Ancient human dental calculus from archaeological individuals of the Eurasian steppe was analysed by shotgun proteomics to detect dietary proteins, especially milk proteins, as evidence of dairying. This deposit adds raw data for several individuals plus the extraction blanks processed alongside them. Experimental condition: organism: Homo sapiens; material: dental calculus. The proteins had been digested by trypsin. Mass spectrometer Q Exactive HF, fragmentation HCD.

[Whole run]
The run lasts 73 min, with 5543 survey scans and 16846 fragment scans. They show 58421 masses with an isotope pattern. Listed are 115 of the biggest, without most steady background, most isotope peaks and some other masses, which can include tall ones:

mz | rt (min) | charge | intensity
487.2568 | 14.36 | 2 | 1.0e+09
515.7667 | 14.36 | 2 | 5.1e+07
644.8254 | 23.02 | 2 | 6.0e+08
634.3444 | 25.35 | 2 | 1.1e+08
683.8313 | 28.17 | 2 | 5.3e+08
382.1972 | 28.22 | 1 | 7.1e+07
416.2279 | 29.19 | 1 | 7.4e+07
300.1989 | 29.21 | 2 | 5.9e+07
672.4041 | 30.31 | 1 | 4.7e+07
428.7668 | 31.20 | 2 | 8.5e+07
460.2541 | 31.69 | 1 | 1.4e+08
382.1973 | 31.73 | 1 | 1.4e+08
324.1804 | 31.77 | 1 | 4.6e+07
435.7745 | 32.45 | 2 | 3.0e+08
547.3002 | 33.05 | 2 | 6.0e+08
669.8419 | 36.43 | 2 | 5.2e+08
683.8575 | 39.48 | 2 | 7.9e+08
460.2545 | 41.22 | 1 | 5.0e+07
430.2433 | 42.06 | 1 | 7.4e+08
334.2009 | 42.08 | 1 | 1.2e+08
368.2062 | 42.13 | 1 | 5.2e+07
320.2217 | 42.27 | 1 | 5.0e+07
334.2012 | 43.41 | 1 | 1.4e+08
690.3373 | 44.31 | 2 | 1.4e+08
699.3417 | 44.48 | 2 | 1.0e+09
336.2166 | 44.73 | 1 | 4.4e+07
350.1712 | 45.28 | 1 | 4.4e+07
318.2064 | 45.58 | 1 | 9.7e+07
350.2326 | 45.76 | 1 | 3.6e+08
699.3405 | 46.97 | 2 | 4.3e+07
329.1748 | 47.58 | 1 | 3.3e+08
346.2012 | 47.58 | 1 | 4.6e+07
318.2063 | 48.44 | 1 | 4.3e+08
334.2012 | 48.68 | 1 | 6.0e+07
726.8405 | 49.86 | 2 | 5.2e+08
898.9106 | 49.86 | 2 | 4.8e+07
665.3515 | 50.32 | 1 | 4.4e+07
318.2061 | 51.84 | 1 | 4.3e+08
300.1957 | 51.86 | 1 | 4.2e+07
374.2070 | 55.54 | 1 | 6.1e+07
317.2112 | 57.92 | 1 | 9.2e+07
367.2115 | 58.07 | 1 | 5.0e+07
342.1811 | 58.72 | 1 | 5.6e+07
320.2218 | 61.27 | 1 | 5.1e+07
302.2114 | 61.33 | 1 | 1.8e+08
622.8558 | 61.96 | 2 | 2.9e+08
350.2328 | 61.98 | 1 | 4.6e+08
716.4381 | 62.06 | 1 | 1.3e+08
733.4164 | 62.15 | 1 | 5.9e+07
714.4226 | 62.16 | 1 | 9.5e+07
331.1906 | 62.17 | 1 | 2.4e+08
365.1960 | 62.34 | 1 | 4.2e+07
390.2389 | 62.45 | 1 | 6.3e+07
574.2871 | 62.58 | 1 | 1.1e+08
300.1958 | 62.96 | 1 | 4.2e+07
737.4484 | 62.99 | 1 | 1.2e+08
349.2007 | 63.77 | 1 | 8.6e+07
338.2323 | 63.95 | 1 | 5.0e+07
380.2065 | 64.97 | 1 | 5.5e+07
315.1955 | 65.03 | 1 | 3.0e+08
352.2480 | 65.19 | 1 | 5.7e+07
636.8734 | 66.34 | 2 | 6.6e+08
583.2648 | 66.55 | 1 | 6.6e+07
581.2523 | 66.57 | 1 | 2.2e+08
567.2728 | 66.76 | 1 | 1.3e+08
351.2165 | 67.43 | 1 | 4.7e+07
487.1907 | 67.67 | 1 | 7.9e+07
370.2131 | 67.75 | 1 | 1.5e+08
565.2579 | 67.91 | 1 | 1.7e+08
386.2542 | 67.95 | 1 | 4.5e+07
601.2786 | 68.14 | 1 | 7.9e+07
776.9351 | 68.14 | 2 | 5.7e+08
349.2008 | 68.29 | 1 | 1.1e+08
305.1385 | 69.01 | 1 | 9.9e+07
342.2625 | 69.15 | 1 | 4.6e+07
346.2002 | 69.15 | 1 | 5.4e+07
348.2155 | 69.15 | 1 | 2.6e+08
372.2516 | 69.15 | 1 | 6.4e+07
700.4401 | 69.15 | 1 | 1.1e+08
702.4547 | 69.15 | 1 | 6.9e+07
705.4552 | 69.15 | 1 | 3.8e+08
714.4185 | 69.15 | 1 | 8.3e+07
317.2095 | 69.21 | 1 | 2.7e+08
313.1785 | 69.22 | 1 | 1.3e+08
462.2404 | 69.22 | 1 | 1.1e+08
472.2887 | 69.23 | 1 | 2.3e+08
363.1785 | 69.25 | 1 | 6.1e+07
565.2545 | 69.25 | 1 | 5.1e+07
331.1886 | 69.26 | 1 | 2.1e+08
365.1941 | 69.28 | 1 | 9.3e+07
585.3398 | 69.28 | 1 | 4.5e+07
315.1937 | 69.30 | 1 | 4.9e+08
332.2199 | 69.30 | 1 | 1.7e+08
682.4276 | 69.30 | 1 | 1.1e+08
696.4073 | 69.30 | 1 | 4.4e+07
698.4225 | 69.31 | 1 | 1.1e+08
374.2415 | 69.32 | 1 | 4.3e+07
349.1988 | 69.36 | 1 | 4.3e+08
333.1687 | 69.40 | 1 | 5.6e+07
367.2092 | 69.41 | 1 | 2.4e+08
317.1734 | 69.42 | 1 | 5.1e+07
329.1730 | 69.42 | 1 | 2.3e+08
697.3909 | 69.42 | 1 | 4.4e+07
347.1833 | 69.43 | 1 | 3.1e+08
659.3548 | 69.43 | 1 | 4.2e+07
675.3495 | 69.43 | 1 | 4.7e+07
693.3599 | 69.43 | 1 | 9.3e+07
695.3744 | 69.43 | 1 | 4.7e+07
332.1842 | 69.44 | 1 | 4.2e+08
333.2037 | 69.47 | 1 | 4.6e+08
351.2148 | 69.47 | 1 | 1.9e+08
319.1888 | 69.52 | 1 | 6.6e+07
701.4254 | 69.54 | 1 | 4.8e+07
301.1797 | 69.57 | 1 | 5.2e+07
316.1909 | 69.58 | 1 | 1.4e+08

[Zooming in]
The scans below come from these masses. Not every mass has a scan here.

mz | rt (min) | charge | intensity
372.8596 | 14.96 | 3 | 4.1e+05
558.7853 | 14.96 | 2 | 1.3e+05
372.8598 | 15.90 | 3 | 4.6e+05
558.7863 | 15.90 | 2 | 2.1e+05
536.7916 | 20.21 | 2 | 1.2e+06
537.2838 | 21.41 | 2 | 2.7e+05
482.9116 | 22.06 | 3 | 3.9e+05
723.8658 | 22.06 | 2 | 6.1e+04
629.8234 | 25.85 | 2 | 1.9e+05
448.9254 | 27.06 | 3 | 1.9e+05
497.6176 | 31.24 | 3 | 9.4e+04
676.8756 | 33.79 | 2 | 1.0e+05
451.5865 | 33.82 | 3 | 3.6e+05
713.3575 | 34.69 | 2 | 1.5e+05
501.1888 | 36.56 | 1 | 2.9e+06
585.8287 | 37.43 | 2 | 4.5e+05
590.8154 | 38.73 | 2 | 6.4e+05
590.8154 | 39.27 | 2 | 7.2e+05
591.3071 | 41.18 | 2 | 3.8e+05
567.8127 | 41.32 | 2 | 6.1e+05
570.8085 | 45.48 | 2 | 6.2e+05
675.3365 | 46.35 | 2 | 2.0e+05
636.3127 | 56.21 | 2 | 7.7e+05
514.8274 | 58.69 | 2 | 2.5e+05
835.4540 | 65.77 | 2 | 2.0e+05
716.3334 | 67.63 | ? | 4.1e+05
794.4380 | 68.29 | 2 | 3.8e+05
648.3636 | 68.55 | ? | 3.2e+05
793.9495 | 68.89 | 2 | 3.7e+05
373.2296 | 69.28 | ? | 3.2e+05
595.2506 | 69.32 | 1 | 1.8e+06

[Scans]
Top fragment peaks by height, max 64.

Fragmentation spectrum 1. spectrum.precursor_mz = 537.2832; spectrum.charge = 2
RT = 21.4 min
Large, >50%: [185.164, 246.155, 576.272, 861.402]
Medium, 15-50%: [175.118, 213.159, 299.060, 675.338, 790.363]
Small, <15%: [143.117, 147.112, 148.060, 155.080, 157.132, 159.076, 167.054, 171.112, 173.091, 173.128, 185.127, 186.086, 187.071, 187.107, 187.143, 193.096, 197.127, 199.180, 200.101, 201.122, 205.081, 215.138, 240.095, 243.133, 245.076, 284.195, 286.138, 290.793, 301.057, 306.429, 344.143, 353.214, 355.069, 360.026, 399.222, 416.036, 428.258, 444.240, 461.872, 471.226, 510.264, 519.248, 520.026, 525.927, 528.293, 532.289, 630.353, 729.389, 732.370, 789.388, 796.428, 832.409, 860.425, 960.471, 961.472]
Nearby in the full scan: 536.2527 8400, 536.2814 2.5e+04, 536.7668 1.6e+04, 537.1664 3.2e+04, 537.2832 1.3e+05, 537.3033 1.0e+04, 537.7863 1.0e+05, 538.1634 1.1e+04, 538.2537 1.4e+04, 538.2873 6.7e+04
Proposed peptide: LVADVGGTN(+0.98)AR (prob. 0.99)
Fragment annotation: {"143.117": "VA-CO internal", "159.076": "GT internal", "171.112": "VA internal", "175.118": "y1", "185.164": "a2", "187.071": "AD internal", "213.159": "b2", "246.155": "y2", "284.195": "b3", "286.138": "VAD internal", "399.222": "b4", "519.248": "y5", "576.272": "y6", "675.338": "y7", "790.363": "y8", "861.402": "y9", "960.471": "y10", "961.472": "y10 13C"}

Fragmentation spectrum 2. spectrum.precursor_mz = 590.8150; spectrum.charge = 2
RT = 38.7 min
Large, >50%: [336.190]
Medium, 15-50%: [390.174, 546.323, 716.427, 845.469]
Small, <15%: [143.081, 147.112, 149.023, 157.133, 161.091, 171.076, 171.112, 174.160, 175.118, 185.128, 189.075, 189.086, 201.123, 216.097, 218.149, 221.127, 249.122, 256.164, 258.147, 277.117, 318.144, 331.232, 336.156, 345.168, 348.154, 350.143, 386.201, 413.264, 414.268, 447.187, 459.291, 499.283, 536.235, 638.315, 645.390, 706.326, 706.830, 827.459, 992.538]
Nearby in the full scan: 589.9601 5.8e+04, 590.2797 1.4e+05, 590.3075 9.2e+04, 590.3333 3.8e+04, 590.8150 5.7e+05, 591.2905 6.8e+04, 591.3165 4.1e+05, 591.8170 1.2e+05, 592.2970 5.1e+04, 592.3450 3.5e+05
Proposed peptide: STFQ(+0.98)AVSQIAK (prob. 0.99)
Fragment annotation: {"147.112": "y1", "161.091": "a2", "171.076": "b2-H2O", "189.086": "b2", "201.123": "y2-NH3", "218.149": "y2", "318.144": "b3-H2O", "331.232": "y3", "336.156": "b3", "348.154": "FQ(+0.98)A internal", "386.201": "AVSQ internal", "447.187": "b4-H2O", "459.291": "y4", "536.235": "b5", "546.323": "y5", "645.390": "y6", "716.427": "y7", "827.459": "y8-H2O", "845.469": "y8", "992.538": "y9"}

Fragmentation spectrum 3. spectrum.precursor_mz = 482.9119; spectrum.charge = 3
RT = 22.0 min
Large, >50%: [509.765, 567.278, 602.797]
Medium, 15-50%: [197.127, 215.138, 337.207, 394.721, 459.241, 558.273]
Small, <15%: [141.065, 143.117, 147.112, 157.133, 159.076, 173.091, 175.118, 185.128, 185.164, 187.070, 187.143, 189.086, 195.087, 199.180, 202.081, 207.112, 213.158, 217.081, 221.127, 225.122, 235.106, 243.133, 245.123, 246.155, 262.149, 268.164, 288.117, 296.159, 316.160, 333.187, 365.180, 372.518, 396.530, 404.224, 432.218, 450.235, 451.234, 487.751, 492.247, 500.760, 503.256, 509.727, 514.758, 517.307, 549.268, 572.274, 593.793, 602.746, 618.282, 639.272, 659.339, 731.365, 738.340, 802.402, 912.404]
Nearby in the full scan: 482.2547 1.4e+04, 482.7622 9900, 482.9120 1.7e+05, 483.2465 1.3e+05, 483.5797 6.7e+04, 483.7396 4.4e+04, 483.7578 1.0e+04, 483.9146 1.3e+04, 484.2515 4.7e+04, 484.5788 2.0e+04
Proposed peptide: ELADTEDRIAASR (prob. 0.99)
Fragment annotation: {"141.065": "AS-H2O internal", "157.133": "LA-CO internal", "159.076": "AS internal", "175.118": "y1", "185.128": "LA internal", "187.070": "AD internal", "189.086": "DT-CO internal", "215.138": "a2", "217.081": "DT internal", "225.122": "b2-H2O", "243.133": "b2", "245.123": "y2-NH3", "262.149": "y2", "288.117": "ADT internal", "296.159": "b3-H2O", "316.160": "y3-NH3", "333.187": "y3", "337.207": "y6^2", "394.721": "y7^2", "404.224": "y4", "450.235": "y8-H2O^2", "459.241": "y8^2", "500.760": "y9-H2O^2", "509.765": "y9^2", "517.307": "y5", "558.273": "y10-H2O^2", "567.278": "y10^2", "593.793": "y11-H2O^2", "602.797": "y11^2", "659.339": "y12^2", "912.404": "b8-H2O"}

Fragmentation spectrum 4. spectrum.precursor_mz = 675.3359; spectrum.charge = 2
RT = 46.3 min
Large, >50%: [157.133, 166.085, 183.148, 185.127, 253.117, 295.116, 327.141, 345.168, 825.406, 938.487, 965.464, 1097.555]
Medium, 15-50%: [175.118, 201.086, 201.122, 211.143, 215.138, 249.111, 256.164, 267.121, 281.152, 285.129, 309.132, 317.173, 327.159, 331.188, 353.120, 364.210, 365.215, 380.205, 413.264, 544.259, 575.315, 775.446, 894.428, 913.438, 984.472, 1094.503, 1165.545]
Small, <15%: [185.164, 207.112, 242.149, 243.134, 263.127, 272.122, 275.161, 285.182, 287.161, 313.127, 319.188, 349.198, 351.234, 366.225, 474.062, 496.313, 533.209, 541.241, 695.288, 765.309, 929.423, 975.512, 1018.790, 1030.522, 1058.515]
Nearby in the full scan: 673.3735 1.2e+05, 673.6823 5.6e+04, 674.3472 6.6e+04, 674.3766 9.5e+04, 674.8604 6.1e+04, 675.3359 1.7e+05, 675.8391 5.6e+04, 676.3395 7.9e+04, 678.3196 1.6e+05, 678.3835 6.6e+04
Proposed peptide: ALAEAAREN(+0.98)GLSF (prob. 0.90)
Fragment annotation: {"157.133": "a2", "166.085": "y1", "185.127": "b2", "253.117": "y2", "256.164": "b3", "272.122": "AEA internal", "894.428": "y8", "965.464": "y9", "984.472": "b10", "1094.503": "y10", "1097.555": "b11", "1165.545": "y11"}

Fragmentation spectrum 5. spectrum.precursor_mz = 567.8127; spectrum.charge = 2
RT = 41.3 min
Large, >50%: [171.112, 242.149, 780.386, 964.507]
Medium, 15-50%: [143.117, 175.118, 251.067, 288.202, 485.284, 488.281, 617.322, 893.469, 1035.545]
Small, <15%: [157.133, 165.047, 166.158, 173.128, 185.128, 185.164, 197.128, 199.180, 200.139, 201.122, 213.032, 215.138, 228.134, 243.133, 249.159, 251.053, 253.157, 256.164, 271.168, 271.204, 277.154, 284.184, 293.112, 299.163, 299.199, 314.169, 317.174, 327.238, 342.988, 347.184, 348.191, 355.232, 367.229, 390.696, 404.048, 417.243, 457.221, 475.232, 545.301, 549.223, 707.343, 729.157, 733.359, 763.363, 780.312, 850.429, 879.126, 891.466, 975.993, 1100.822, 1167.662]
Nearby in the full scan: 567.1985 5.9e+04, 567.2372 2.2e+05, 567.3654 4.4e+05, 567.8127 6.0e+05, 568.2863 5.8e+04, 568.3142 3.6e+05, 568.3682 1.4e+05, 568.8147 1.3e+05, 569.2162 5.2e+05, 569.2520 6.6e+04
Proposed peptide: VAALYEAELR (prob. 0.99)
Fragment annotation: {"143.117": "a2", "157.133": "AL-CO internal", "171.112": "b2", "175.118": "y1", "185.128": "AL internal", "215.138": "EL-CO internal", "242.149": "b3", "243.133": "EL internal", "249.159": "LY-CO internal", "256.164": "AAL internal", "277.154": "LY internal", "288.202": "y2", "293.112": "YE internal", "314.169": "AEL internal", "327.238": "a4", "348.191": "ALY internal", "355.232": "b4", "390.696": "y6^2", "417.243": "y3", "488.281": "y4", "617.322": "y5", "763.363": "y6-NH3", "780.386": "y6", "893.469": "y7", "964.507": "y8", "1035.545": "y9"}

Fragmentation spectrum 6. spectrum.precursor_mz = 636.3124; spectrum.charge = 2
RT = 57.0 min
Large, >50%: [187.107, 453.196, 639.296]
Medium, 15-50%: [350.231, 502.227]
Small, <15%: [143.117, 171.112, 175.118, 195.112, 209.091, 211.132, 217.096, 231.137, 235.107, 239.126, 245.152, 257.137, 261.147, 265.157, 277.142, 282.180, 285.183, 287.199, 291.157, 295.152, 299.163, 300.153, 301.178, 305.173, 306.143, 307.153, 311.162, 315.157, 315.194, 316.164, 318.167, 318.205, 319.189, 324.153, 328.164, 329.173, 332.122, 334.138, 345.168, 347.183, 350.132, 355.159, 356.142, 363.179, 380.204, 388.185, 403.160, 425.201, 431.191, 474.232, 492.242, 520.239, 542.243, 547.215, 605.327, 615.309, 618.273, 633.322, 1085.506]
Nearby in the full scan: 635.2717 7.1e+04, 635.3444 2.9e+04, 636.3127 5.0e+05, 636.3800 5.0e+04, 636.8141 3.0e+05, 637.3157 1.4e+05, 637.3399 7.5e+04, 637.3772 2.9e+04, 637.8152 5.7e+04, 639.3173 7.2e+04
Proposed peptide: ADFSVIPPEEPA (prob. 0.85); alternatively other (prob. 0.15)
Fragment annotation: {"187.107": "y2", "306.143": "a3", "324.153": "PPE internal", "332.122": "DFS-H2O internal", "334.138": "b3", "350.132": "DFS internal", "356.142": "PEE internal", "403.160": "b4-H2O", "453.196": "PPEE internal", "492.242": "a5", "502.227": "b5-H2O", "520.239": "b5", "542.243": "y5", "605.327": "a6", "615.309": "b6-H2O", "633.322": "b6", "639.296": "y6", "1085.506": "b10"}

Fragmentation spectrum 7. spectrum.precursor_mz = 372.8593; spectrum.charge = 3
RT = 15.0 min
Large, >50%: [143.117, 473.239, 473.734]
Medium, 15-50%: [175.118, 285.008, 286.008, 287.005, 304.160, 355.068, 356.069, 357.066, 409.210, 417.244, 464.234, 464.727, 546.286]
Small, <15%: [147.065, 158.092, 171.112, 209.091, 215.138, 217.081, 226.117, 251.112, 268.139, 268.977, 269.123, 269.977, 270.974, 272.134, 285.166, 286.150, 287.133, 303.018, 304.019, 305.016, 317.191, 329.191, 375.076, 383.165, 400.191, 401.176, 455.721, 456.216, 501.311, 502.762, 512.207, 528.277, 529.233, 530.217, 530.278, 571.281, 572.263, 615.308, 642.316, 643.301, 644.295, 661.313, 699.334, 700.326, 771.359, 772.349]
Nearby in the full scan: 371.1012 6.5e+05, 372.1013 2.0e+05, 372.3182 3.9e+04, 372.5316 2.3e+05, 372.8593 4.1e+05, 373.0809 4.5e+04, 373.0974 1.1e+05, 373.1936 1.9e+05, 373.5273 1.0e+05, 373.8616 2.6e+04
Proposed peptide: GIQ(+0.98)RDEIER (prob. 0.99)
Fragment annotation: {"143.117": "a2", "158.092": "y1-NH3", "171.112": "b2", "175.118": "y1", "272.134": "RD internal", "286.150": "y2-H2O", "287.133": "y2-NH3", "304.160": "y2", "401.176": "Q(+0.98)RD internal", "409.210": "y6^2", "417.244": "y3", "464.727": "y7-H2O^2", "473.734": "y7^2", "528.277": "y4-H2O", "530.217": "Q(+0.98)RDE internal", "530.278": "y8^2", "546.286": "y4", "571.281": "b5", "643.301": "y5-H2O", "661.313": "y5", "700.326": "b6"}

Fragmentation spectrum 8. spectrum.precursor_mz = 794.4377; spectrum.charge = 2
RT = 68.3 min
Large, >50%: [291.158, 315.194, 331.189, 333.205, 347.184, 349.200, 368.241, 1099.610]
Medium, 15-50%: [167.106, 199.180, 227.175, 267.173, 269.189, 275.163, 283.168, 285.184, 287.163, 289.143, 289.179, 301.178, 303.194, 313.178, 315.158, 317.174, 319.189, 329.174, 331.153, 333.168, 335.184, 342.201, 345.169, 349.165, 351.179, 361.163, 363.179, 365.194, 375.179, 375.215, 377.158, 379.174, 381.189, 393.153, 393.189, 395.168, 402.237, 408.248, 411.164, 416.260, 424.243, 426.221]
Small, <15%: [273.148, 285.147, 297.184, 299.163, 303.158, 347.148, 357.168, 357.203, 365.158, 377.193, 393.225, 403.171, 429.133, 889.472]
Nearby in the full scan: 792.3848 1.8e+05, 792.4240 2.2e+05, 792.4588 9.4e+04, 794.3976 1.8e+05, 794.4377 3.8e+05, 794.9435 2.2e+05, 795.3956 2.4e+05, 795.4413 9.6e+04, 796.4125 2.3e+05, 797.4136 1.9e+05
Proposed peptide: LIDFPLSSLAN(+0.98)AGIR (prob. 0.55); alternatively other (prob. 0.45)
Fragment annotation: {"199.180": "a2", "227.175": "b2", "342.201": "b3", "416.260": "y4", "889.472": "y9", "1099.610": "y11"}

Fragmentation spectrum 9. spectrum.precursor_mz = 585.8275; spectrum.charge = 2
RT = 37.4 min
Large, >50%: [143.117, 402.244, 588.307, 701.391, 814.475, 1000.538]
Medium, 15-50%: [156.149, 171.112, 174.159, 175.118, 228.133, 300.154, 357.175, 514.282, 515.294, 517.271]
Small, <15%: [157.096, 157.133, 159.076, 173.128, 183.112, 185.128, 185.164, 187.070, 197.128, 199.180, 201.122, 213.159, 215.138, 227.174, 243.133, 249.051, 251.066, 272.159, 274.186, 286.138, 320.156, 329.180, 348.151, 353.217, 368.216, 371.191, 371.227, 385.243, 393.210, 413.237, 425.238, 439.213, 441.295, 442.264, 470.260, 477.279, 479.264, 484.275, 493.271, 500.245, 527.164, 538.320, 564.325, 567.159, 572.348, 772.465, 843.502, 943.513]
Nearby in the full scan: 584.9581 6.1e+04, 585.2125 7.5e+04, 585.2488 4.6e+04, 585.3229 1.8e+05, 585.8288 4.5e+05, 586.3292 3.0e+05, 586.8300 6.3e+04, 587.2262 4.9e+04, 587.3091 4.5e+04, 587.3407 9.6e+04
Proposed peptide: AVGELLAN(+0.98)QVR (prob. 0.90); alternatively AVGELLANQ(+0.98)VR (prob. 0.05)
Too few site-determining ions to place the modification firmly.
Fragment annotation (best match): {"143.117": "a2", "157.096": "VG internal", "157.133": "LA-CO internal", "159.076": "GE-CO internal", "171.112": "b2", "175.118": "y1", "185.128": "LA internal", "187.070": "GE internal", "199.180": "LL-CO internal", "215.138": "EL-CO internal", "227.174": "LL internal", "228.133": "b3", "243.133": "EL internal", "274.186": "y2", "286.138": "VGE internal", "300.154": "GEL internal", "329.180": "a4", "357.175": "b4", "402.244": "y3", "413.237": "GELL internal", "442.264": "a5", "470.260": "b5", "500.245": "y4-NH3", "517.271": "y4", "588.307": "y5", "701.391": "y6", "814.475": "y7", "943.513": "y8", "1000.538": "y9"}

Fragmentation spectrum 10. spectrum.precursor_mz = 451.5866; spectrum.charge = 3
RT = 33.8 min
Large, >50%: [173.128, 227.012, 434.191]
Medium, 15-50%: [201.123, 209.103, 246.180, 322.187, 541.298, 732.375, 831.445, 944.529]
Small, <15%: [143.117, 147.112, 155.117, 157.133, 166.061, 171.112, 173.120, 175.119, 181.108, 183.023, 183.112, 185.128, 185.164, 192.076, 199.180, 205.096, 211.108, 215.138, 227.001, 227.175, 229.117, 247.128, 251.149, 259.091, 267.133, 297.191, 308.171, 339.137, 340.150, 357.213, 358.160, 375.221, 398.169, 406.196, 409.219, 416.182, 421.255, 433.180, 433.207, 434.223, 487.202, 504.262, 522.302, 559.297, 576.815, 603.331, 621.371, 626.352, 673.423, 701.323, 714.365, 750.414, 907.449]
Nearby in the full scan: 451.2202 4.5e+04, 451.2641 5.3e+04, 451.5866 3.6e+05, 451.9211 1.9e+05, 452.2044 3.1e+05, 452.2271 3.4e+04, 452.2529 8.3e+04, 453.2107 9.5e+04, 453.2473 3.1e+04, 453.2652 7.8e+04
Proposed peptide: TVAHLVEVEEVK (prob. 0.99)
Fragment annotation: {"143.117": "VA-CO internal", "147.112": "y1", "171.112": "VA internal", "173.128": "a2", "181.108": "AH-CO internal", "183.112": "b2-H2O", "201.123": "b2", "209.103": "AH internal", "211.108": "VE-H2O internal", "229.117": "VE internal", "246.180": "y2", "251.149": "HL internal", "259.091": "EE internal", "308.171": "VAH internal", "322.187": "AHL internal", "340.150": "EVE-H2O internal", "357.213": "y3-H2O", "358.160": "EVE internal", "375.221": "y3", "409.219": "b4", "421.255": "VAHL internal", "487.202": "EVEE internal", "504.262": "y4", "522.302": "b5", "541.298": "y9^2", "576.815": "y10^2", "603.331": "y5", "621.371": "b6", "626.352": "y11^2", "714.365": "y6-H2O", "732.375": "y6", "750.414": "b7", "831.445": "y7", "944.529": "y8"}

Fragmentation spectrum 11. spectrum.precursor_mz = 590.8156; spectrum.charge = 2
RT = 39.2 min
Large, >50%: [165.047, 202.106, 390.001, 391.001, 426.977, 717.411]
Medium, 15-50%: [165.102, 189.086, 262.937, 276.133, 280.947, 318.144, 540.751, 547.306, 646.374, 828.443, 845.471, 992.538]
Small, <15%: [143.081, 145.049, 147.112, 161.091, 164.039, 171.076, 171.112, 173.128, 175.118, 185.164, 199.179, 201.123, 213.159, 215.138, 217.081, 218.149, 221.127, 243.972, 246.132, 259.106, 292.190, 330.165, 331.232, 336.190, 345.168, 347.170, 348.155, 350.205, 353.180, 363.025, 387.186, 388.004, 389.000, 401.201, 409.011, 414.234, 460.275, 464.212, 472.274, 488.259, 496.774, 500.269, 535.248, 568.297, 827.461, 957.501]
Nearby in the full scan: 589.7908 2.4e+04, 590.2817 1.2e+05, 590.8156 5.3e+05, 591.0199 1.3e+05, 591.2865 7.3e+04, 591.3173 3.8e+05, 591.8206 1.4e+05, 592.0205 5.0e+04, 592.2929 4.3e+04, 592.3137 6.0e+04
Same precursor as scan 2. A modification may sit on another residue here, which would move the fragments between the two sites. The peaks in common include that scan's b2, y1, y2, y3, y8 and y9.
Proposed peptide: STFQAVSQ(+0.98)IAK (prob. 0.99)
Fragment annotation: {"147.112": "y1", "161.091": "a2", "171.076": "b2-H2O", "189.086": "b2", "201.123": "y2-NH3", "218.149": "y2", "318.144": "b3-H2O", "330.165": "SQ(+0.98)I internal", "331.232": "y3", "347.170": "FQA internal", "350.205": "y7-H2O^2", "387.186": "AVSQ(+0.98) internal", "401.201": "SQ(+0.98)IA internal", "414.234": "y8-H2O^2", "460.275": "y4", "464.212": "b4", "488.259": "y9-NH3^2", "496.774": "y9^2", "535.248": "b5", "547.306": "y5", "646.374": "y6", "717.411": "y7", "827.461": "y8-H2O", "828.443": "y8-NH3", "845.471": "y8", "992.538": "y9"}

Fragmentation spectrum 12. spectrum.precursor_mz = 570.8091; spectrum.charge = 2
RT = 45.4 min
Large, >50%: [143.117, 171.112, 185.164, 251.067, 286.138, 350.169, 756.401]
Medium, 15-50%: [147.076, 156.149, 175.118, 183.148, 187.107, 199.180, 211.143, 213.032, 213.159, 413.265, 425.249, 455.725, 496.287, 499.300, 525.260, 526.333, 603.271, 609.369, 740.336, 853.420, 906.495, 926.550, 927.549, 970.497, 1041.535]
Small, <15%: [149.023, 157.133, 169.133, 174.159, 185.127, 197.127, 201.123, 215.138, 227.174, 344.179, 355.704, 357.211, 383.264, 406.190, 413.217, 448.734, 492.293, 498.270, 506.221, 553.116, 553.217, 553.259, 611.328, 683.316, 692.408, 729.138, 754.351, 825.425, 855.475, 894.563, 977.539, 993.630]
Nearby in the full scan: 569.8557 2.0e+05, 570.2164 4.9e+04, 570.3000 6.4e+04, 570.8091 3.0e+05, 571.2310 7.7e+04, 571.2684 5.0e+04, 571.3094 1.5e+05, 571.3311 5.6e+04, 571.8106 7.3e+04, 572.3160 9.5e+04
Proposed peptide: VADVM(+15.99)IAHGIV (prob. 0.99)
Fragment annotation: {"143.117": "a2", "171.112": "b2", "213.159": "y2-H2O", "286.138": "b3", "425.249": "y4", "455.725": "b9^2", "496.287": "y5", "609.369": "y6", "692.408": "y7-CH4SO", "756.401": "y7", "825.425": "a8", "853.420": "b8", "855.475": "y8", "906.495": "y9-CH4SO", "970.497": "y9", "977.539": "y10-CH4SO", "1041.535": "y10"}

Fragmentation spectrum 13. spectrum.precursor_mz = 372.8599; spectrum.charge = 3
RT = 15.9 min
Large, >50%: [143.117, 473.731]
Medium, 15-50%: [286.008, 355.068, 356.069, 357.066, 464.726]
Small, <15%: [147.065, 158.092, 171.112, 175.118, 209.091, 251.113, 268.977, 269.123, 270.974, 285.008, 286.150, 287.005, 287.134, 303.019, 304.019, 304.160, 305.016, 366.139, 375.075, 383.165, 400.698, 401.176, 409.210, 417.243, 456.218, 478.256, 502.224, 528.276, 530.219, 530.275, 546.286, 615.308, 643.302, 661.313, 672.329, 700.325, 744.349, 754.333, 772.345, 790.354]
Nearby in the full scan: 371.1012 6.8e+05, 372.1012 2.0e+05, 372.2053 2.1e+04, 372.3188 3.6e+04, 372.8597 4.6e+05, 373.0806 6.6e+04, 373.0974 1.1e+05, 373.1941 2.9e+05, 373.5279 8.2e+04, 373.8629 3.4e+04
The same precursor as scan 7. The peaks in common include that scan's y1, y2, y3, y4, y5, y6^2, y7^2 and y8^2.
Proposed peptide: GIQ(+0.98)RDEIER (prob. 0.99)
Fragment annotation: {"143.117": "a2", "158.092": "y1-NH3", "171.112": "b2", "175.118": "y1", "286.150": "y2-H2O", "287.134": "y2-NH3", "304.160": "y2", "400.698": "y6-NH3^2", "401.176": "Q(+0.98)RD internal", "409.210": "y6^2", "417.243": "y3", "464.726": "y7-H2O^2", "473.731": "y7^2", "528.276": "y4-H2O", "530.219": "Q(+0.98)RDE internal", "530.275": "y8^2", "546.286": "y4", "643.302": "y5-H2O", "661.313": "y5", "672.329": "a6", "700.325": "b6"}

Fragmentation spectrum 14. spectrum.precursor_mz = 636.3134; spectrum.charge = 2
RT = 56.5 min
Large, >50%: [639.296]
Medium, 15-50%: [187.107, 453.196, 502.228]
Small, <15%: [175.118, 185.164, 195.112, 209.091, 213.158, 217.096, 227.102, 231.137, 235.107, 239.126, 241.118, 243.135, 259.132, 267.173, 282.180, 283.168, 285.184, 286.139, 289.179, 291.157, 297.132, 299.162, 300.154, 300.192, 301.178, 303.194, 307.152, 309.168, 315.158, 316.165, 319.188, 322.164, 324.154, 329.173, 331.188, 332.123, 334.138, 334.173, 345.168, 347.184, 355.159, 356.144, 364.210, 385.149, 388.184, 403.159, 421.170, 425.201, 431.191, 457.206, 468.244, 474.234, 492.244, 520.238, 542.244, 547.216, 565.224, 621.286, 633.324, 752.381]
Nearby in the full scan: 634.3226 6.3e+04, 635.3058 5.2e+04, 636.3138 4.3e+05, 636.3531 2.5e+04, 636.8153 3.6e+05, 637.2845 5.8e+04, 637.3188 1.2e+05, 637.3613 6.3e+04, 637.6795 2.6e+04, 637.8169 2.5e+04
The same precursor as scan 6. Recurring here: scan 6's b3, b5, b6, y2, y5 and y6.
Proposed peptide: ADFSVIPPEEPA (prob. 0.99)
Fragment annotation: {"185.164": "VI-CO internal", "187.107": "y2", "195.112": "PP internal", "209.091": "PE-H2O internal", "213.158": "VI internal", "217.096": "FS-H2O internal", "227.102": "PE internal", "235.107": "FS internal", "282.180": "SVI-H2O internal", "300.192": "SVI internal", "316.165": "FSV-H2O internal", "324.154": "PPE internal", "334.138": "b3", "334.173": "FSV internal", "356.144": "PEE internal", "403.159": "b4-H2O", "421.170": "b4", "453.196": "PPEE internal", "492.244": "a5", "502.228": "b5-H2O", "520.238": "b5", "542.244": "y5", "621.286": "y6-H2O", "633.324": "b6", "639.296": "y6", "752.381": "y7"}

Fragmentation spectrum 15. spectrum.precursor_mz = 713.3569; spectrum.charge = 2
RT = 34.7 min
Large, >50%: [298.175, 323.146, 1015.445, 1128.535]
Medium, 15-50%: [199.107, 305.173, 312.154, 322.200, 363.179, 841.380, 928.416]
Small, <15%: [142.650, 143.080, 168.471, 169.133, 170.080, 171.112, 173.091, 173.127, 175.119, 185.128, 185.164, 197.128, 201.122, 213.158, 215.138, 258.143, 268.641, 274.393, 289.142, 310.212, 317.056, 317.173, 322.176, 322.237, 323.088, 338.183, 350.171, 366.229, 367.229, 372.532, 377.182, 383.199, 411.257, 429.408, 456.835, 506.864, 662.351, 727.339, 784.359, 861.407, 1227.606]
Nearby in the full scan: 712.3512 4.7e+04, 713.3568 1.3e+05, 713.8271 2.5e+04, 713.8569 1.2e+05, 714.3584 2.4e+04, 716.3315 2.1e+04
Proposed peptide: TLGPQSGDDGKGHR with an M+1 precursor (prob. 0.65); alternatively other (prob. 0.35)
Fragment annotation: {"175.119": "y1", "197.128": "b2-H2O", "215.138": "b2", "784.359": "y7", "841.380": "y8", "928.416": "b10"}

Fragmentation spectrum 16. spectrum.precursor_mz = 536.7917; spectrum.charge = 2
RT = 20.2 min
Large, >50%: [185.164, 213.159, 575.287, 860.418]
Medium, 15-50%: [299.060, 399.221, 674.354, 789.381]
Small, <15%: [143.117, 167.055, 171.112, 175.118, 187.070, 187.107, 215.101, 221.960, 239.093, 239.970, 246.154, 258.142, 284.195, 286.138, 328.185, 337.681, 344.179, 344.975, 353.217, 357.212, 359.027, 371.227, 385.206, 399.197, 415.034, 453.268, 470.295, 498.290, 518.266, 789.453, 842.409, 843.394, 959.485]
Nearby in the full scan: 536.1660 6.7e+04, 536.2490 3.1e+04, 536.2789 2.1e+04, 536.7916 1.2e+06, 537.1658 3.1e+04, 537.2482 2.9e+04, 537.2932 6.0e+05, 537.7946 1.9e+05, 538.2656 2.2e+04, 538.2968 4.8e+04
Compared with scan 1, the neutral mass is about 0.98 Da lighter. Recurring here: scan 1's b2, b3, b4, y1 and y2. Shifted by that mass: that scan's y5 to 518.266, y6 to 575.287, y7 to 674.354, y8 to 789.381, y9 to 860.418.
Proposed peptide: LVADVGGTNAR (prob. 0.99)
Fragment annotation: {"143.117": "VA-CO internal", "171.112": "VA internal", "175.118": "y1", "185.164": "a2", "187.070": "AD internal", "187.107": "DV-CO internal", "213.159": "b2", "215.101": "DV internal", "246.154": "y2", "284.195": "b3", "286.138": "VAD internal", "337.681": "y7^2", "371.227": "a4", "385.206": "VADV internal", "399.221": "b4", "470.295": "a5", "498.290": "b5", "518.266": "y5", "575.287": "y6", "674.354": "y7", "789.381": "y8", "842.409": "y9-H2O", "843.394": "y9-NH3", "860.418": "y9", "959.485": "y10"}

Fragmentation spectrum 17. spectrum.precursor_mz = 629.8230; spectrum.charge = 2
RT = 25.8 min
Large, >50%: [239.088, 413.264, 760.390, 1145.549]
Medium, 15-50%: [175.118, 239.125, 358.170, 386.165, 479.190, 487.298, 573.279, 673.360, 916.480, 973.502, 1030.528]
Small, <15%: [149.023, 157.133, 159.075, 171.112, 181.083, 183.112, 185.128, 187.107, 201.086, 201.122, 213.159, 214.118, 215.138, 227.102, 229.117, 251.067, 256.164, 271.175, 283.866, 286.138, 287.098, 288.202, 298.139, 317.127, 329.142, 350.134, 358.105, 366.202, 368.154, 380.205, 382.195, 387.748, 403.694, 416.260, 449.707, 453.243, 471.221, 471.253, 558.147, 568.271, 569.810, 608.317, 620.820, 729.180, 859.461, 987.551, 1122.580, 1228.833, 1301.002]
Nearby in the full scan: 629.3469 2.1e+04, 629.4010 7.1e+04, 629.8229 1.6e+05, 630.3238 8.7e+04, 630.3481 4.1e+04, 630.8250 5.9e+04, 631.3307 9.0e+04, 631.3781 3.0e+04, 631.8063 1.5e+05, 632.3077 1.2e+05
Proposed peptide: IN(+0.98)GGGVSGQ(+0.98)AGALR (prob. 0.99)
Fragment annotation: {"157.133": "AL-CO internal", "175.118": "y1", "185.128": "AL internal", "187.107": "VS internal", "201.086": "Q(+0.98)A internal", "201.122": "a2", "214.118": "GGV internal", "229.117": "b2", "271.175": "y2-NH3", "286.138": "b3", "287.098": "N(+0.98)GGG internal", "288.202": "y2", "329.142": "Q(+0.98)AGA internal", "416.260": "y4", "487.298": "y5", "568.271": "b7-H2O", "573.279": "y13^2", "620.820": "precursor-H2O^2", "673.360": "y7", "760.390": "y8", "859.461": "y9", "916.480": "y10", "973.502": "y11", "1030.528": "y12", "1145.549": "y13"}

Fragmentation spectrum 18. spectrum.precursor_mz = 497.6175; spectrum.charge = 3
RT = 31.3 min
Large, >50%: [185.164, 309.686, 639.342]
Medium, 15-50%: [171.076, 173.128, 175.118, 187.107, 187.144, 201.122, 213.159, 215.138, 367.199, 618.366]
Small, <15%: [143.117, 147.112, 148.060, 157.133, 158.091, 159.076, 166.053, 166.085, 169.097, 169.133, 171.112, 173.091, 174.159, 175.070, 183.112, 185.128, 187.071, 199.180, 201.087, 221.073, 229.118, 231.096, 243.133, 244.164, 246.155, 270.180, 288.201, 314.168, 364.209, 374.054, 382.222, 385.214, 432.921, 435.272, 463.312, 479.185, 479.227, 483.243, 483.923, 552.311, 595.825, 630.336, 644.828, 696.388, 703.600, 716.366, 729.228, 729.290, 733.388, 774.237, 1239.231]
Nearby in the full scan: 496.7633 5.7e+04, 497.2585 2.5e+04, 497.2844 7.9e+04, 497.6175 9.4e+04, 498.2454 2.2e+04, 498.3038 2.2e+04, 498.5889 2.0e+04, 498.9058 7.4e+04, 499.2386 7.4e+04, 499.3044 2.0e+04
Proposed peptide: VISSGTVLDSSRLR with an M+1 precursor (prob. 0.99)
Fragment annotation: {"158.091": "y1-NH3", "159.076": "GT internal", "173.128": "IS-CO internal", "175.070": "SS internal", "175.118": "y1", "183.112": "IS-H2O internal", "185.164": "a2", "201.122": "IS internal", "213.159": "b2", "229.118": "LD internal", "288.201": "y2", "309.686": "y5^2", "367.199": "y6^2", "552.311": "y10^2", "595.825": "y11^2", "618.366": "y5", "630.336": "y12-H2O^2", "639.342": "y12^2", "716.366": "y6-NH3", "733.388": "y6"}

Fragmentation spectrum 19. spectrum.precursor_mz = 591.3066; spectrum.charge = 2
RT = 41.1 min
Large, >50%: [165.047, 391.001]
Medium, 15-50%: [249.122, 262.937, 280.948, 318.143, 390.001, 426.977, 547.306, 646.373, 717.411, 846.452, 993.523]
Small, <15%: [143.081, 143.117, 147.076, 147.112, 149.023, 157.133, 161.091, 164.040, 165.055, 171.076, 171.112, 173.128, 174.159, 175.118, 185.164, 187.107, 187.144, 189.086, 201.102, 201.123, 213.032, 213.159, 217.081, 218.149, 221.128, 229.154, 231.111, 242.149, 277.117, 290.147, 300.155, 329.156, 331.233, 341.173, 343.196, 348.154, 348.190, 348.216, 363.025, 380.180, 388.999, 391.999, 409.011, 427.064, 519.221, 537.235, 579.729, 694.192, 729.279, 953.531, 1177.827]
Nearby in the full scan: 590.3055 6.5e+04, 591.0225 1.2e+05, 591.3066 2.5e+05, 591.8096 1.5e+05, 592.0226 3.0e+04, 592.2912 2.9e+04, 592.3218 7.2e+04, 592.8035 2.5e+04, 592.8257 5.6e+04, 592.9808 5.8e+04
Compared with scan 11, the neutral mass is about 0.98 Da heavier. The peaks in common include scan 11's b2, y1, y2, y3, y5, y6 and y7. Shifted by that mass: scan 11's y8 to 846.452, y9 to 993.523.
Proposed peptide: STFQ(+0.98)AVSQ(+0.98)IAK (prob. 0.99)
Fragment annotation: {"147.112": "y1", "161.091": "a2", "171.076": "b2-H2O", "189.086": "b2", "201.123": "y2-NH3", "218.149": "y2", "300.155": "Q(+0.98)AV internal", "318.143": "b3-H2O", "331.233": "y3", "348.154": "FQ(+0.98)A internal", "547.306": "y5", "646.373": "y6", "717.411": "y7", "846.452": "y8", "993.523": "y9"}

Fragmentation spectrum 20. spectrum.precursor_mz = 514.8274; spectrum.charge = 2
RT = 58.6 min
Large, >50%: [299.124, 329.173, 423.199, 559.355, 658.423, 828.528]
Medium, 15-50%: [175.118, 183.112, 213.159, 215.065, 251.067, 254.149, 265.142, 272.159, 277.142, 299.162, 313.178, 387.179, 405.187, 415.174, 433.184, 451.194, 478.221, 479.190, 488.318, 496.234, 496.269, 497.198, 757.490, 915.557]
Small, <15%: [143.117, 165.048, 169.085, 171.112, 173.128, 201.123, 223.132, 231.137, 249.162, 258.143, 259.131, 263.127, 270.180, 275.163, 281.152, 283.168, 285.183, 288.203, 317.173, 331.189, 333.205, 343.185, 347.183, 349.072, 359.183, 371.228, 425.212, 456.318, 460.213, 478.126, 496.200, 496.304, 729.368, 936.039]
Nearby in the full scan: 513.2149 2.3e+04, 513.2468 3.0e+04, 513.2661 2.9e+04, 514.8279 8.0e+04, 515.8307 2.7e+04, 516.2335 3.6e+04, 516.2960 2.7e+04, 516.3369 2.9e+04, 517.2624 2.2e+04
Proposed peptide: LSAVVASILR (prob. 0.99)
Fragment annotation: {"173.128": "a2", "175.118": "y1", "183.112": "b2-H2O", "201.123": "b2", "254.149": "b3-H2O", "258.143": "SAV internal", "270.180": "AVV internal", "272.159": "b3", "288.203": "y2", "371.228": "b4", "488.318": "y4", "559.355": "y5", "658.423": "y6", "757.490": "y7", "828.528": "y8", "915.557": "y9"}

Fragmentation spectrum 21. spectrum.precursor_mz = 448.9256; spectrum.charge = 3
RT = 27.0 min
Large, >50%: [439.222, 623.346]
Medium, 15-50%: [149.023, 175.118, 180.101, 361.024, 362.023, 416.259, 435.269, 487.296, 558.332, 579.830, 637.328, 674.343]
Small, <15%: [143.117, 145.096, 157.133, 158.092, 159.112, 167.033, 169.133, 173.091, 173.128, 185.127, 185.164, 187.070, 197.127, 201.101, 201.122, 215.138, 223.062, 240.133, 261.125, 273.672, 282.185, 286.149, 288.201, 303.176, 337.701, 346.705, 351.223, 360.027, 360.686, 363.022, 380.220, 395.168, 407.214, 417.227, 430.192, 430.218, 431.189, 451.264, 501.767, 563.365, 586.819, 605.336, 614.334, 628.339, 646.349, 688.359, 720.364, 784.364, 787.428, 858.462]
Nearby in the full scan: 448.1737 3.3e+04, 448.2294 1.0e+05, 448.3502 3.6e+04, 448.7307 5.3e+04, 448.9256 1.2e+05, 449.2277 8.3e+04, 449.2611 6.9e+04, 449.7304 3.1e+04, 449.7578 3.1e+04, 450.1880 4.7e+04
Proposed peptide: VSTRTQ(+0.98)IAALQR (prob. 0.95)
Fragment annotation: {"158.092": "y1-NH3", "159.112": "a2", "175.118": "y1", "286.149": "y2-NH3", "303.176": "y2", "416.259": "y3", "487.296": "y4", "558.332": "y5", "579.830": "y10^2", "614.334": "y11-H2O^2", "623.346": "y11^2", "646.349": "a6", "674.343": "b6", "787.428": "b7", "858.462": "b8"}

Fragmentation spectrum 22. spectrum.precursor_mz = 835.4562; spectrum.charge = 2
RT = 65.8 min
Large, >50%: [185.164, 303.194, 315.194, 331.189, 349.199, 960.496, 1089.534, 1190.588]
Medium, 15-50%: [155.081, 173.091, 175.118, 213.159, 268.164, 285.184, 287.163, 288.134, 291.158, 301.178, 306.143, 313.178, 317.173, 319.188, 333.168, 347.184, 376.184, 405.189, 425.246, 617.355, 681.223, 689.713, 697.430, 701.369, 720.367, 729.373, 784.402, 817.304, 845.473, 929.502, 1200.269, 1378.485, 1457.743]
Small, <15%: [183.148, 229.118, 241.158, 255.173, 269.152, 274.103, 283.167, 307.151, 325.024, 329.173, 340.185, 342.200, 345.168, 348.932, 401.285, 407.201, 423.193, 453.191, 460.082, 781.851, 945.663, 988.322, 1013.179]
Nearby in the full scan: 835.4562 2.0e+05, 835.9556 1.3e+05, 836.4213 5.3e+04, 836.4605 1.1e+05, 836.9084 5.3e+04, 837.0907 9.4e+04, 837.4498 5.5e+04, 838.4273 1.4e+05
Proposed peptide: LVGPLTQ(+0.98)N(+0.98)EVSELIR (prob. 0.99)
Fragment annotation: {"175.118": "y1", "185.164": "a2", "213.159": "b2", "268.164": "GPL internal", "401.285": "y3", "617.355": "y5", "720.367": "y13-H2O^2", "729.373": "y13^2", "845.473": "y7", "960.496": "y8", "1089.534": "y9", "1190.588": "y10", "1457.743": "y13"}

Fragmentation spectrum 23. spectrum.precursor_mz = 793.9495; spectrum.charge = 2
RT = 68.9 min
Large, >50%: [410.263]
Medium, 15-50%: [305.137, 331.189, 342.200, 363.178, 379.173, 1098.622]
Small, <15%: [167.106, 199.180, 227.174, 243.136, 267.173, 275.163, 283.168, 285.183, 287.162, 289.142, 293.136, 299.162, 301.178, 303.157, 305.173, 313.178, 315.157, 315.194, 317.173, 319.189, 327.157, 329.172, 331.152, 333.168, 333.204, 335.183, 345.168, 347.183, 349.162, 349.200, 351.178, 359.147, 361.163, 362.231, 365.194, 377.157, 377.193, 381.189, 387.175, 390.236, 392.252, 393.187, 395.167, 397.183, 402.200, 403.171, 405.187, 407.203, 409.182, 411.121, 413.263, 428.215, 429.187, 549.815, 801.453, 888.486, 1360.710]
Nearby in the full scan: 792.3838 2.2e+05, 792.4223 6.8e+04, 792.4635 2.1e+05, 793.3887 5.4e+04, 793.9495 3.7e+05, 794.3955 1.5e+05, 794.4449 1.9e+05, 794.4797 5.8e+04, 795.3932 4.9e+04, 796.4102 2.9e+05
Proposed peptide: LIDFPLSSLANAGIR (prob. 0.90)
Fragment annotation: {"199.180": "a2", "227.174": "b2", "342.200": "b3", "349.200": "y7-NH3^2", "549.815": "y11^2", "801.453": "y8", "888.486": "y9", "1098.622": "y11", "1360.710": "y13"}

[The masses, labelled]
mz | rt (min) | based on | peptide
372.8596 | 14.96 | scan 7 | GIQ(+0.98)RDEIER
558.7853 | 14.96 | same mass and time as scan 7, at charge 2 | GIQ(+0.98)RDEIER
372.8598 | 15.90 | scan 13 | GIQ(+0.98)RDEIER
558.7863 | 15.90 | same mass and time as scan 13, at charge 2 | GIQ(+0.98)RDEIER
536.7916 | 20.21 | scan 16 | LVADVGGTNAR
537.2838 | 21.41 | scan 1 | LVADVGGTN(+0.98)AR
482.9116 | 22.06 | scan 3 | ELADTEDRIAASR
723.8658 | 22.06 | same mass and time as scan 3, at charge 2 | ELADTEDRIAASR
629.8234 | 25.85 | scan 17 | IN(+0.98)GGGVSGQ(+0.98)AGALR
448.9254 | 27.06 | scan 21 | VSTRTQ(+0.98)IAALQR
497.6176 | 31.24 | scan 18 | VISSGTVLDSSRLR with an M+1 precursor
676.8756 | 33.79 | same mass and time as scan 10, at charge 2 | TVAHLVEVEEVK
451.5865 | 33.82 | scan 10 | TVAHLVEVEEVK
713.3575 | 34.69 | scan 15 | TLGPQSGDDGKGHR with an M+1 precursor (uncertain)
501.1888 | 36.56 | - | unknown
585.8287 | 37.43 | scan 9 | AVGELLAN(+0.98)QVR (site uncertain)
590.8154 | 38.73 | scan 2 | STFQ(+0.98)AVSQIAK
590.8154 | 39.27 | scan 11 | STFQAVSQ(+0.98)IAK
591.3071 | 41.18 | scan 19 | STFQ(+0.98)AVSQ(+0.98)IAK
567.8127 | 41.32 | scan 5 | VAALYEAELR
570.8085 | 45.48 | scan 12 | VADVM(+15.99)IAHGIV
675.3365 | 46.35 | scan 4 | ALAEAAREN(+0.98)GLSF
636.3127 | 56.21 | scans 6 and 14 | ADFSVIPPEEPA
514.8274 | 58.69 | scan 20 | LSAVVASILR
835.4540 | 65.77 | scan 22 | LVGPLTQ(+0.98)N(+0.98)EVSELIR
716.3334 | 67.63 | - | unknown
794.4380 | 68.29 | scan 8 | LIDFPLSSLAN(+0.98)AGIR (uncertain)
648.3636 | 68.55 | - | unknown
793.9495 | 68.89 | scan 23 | LIDFPLSSLANAGIR
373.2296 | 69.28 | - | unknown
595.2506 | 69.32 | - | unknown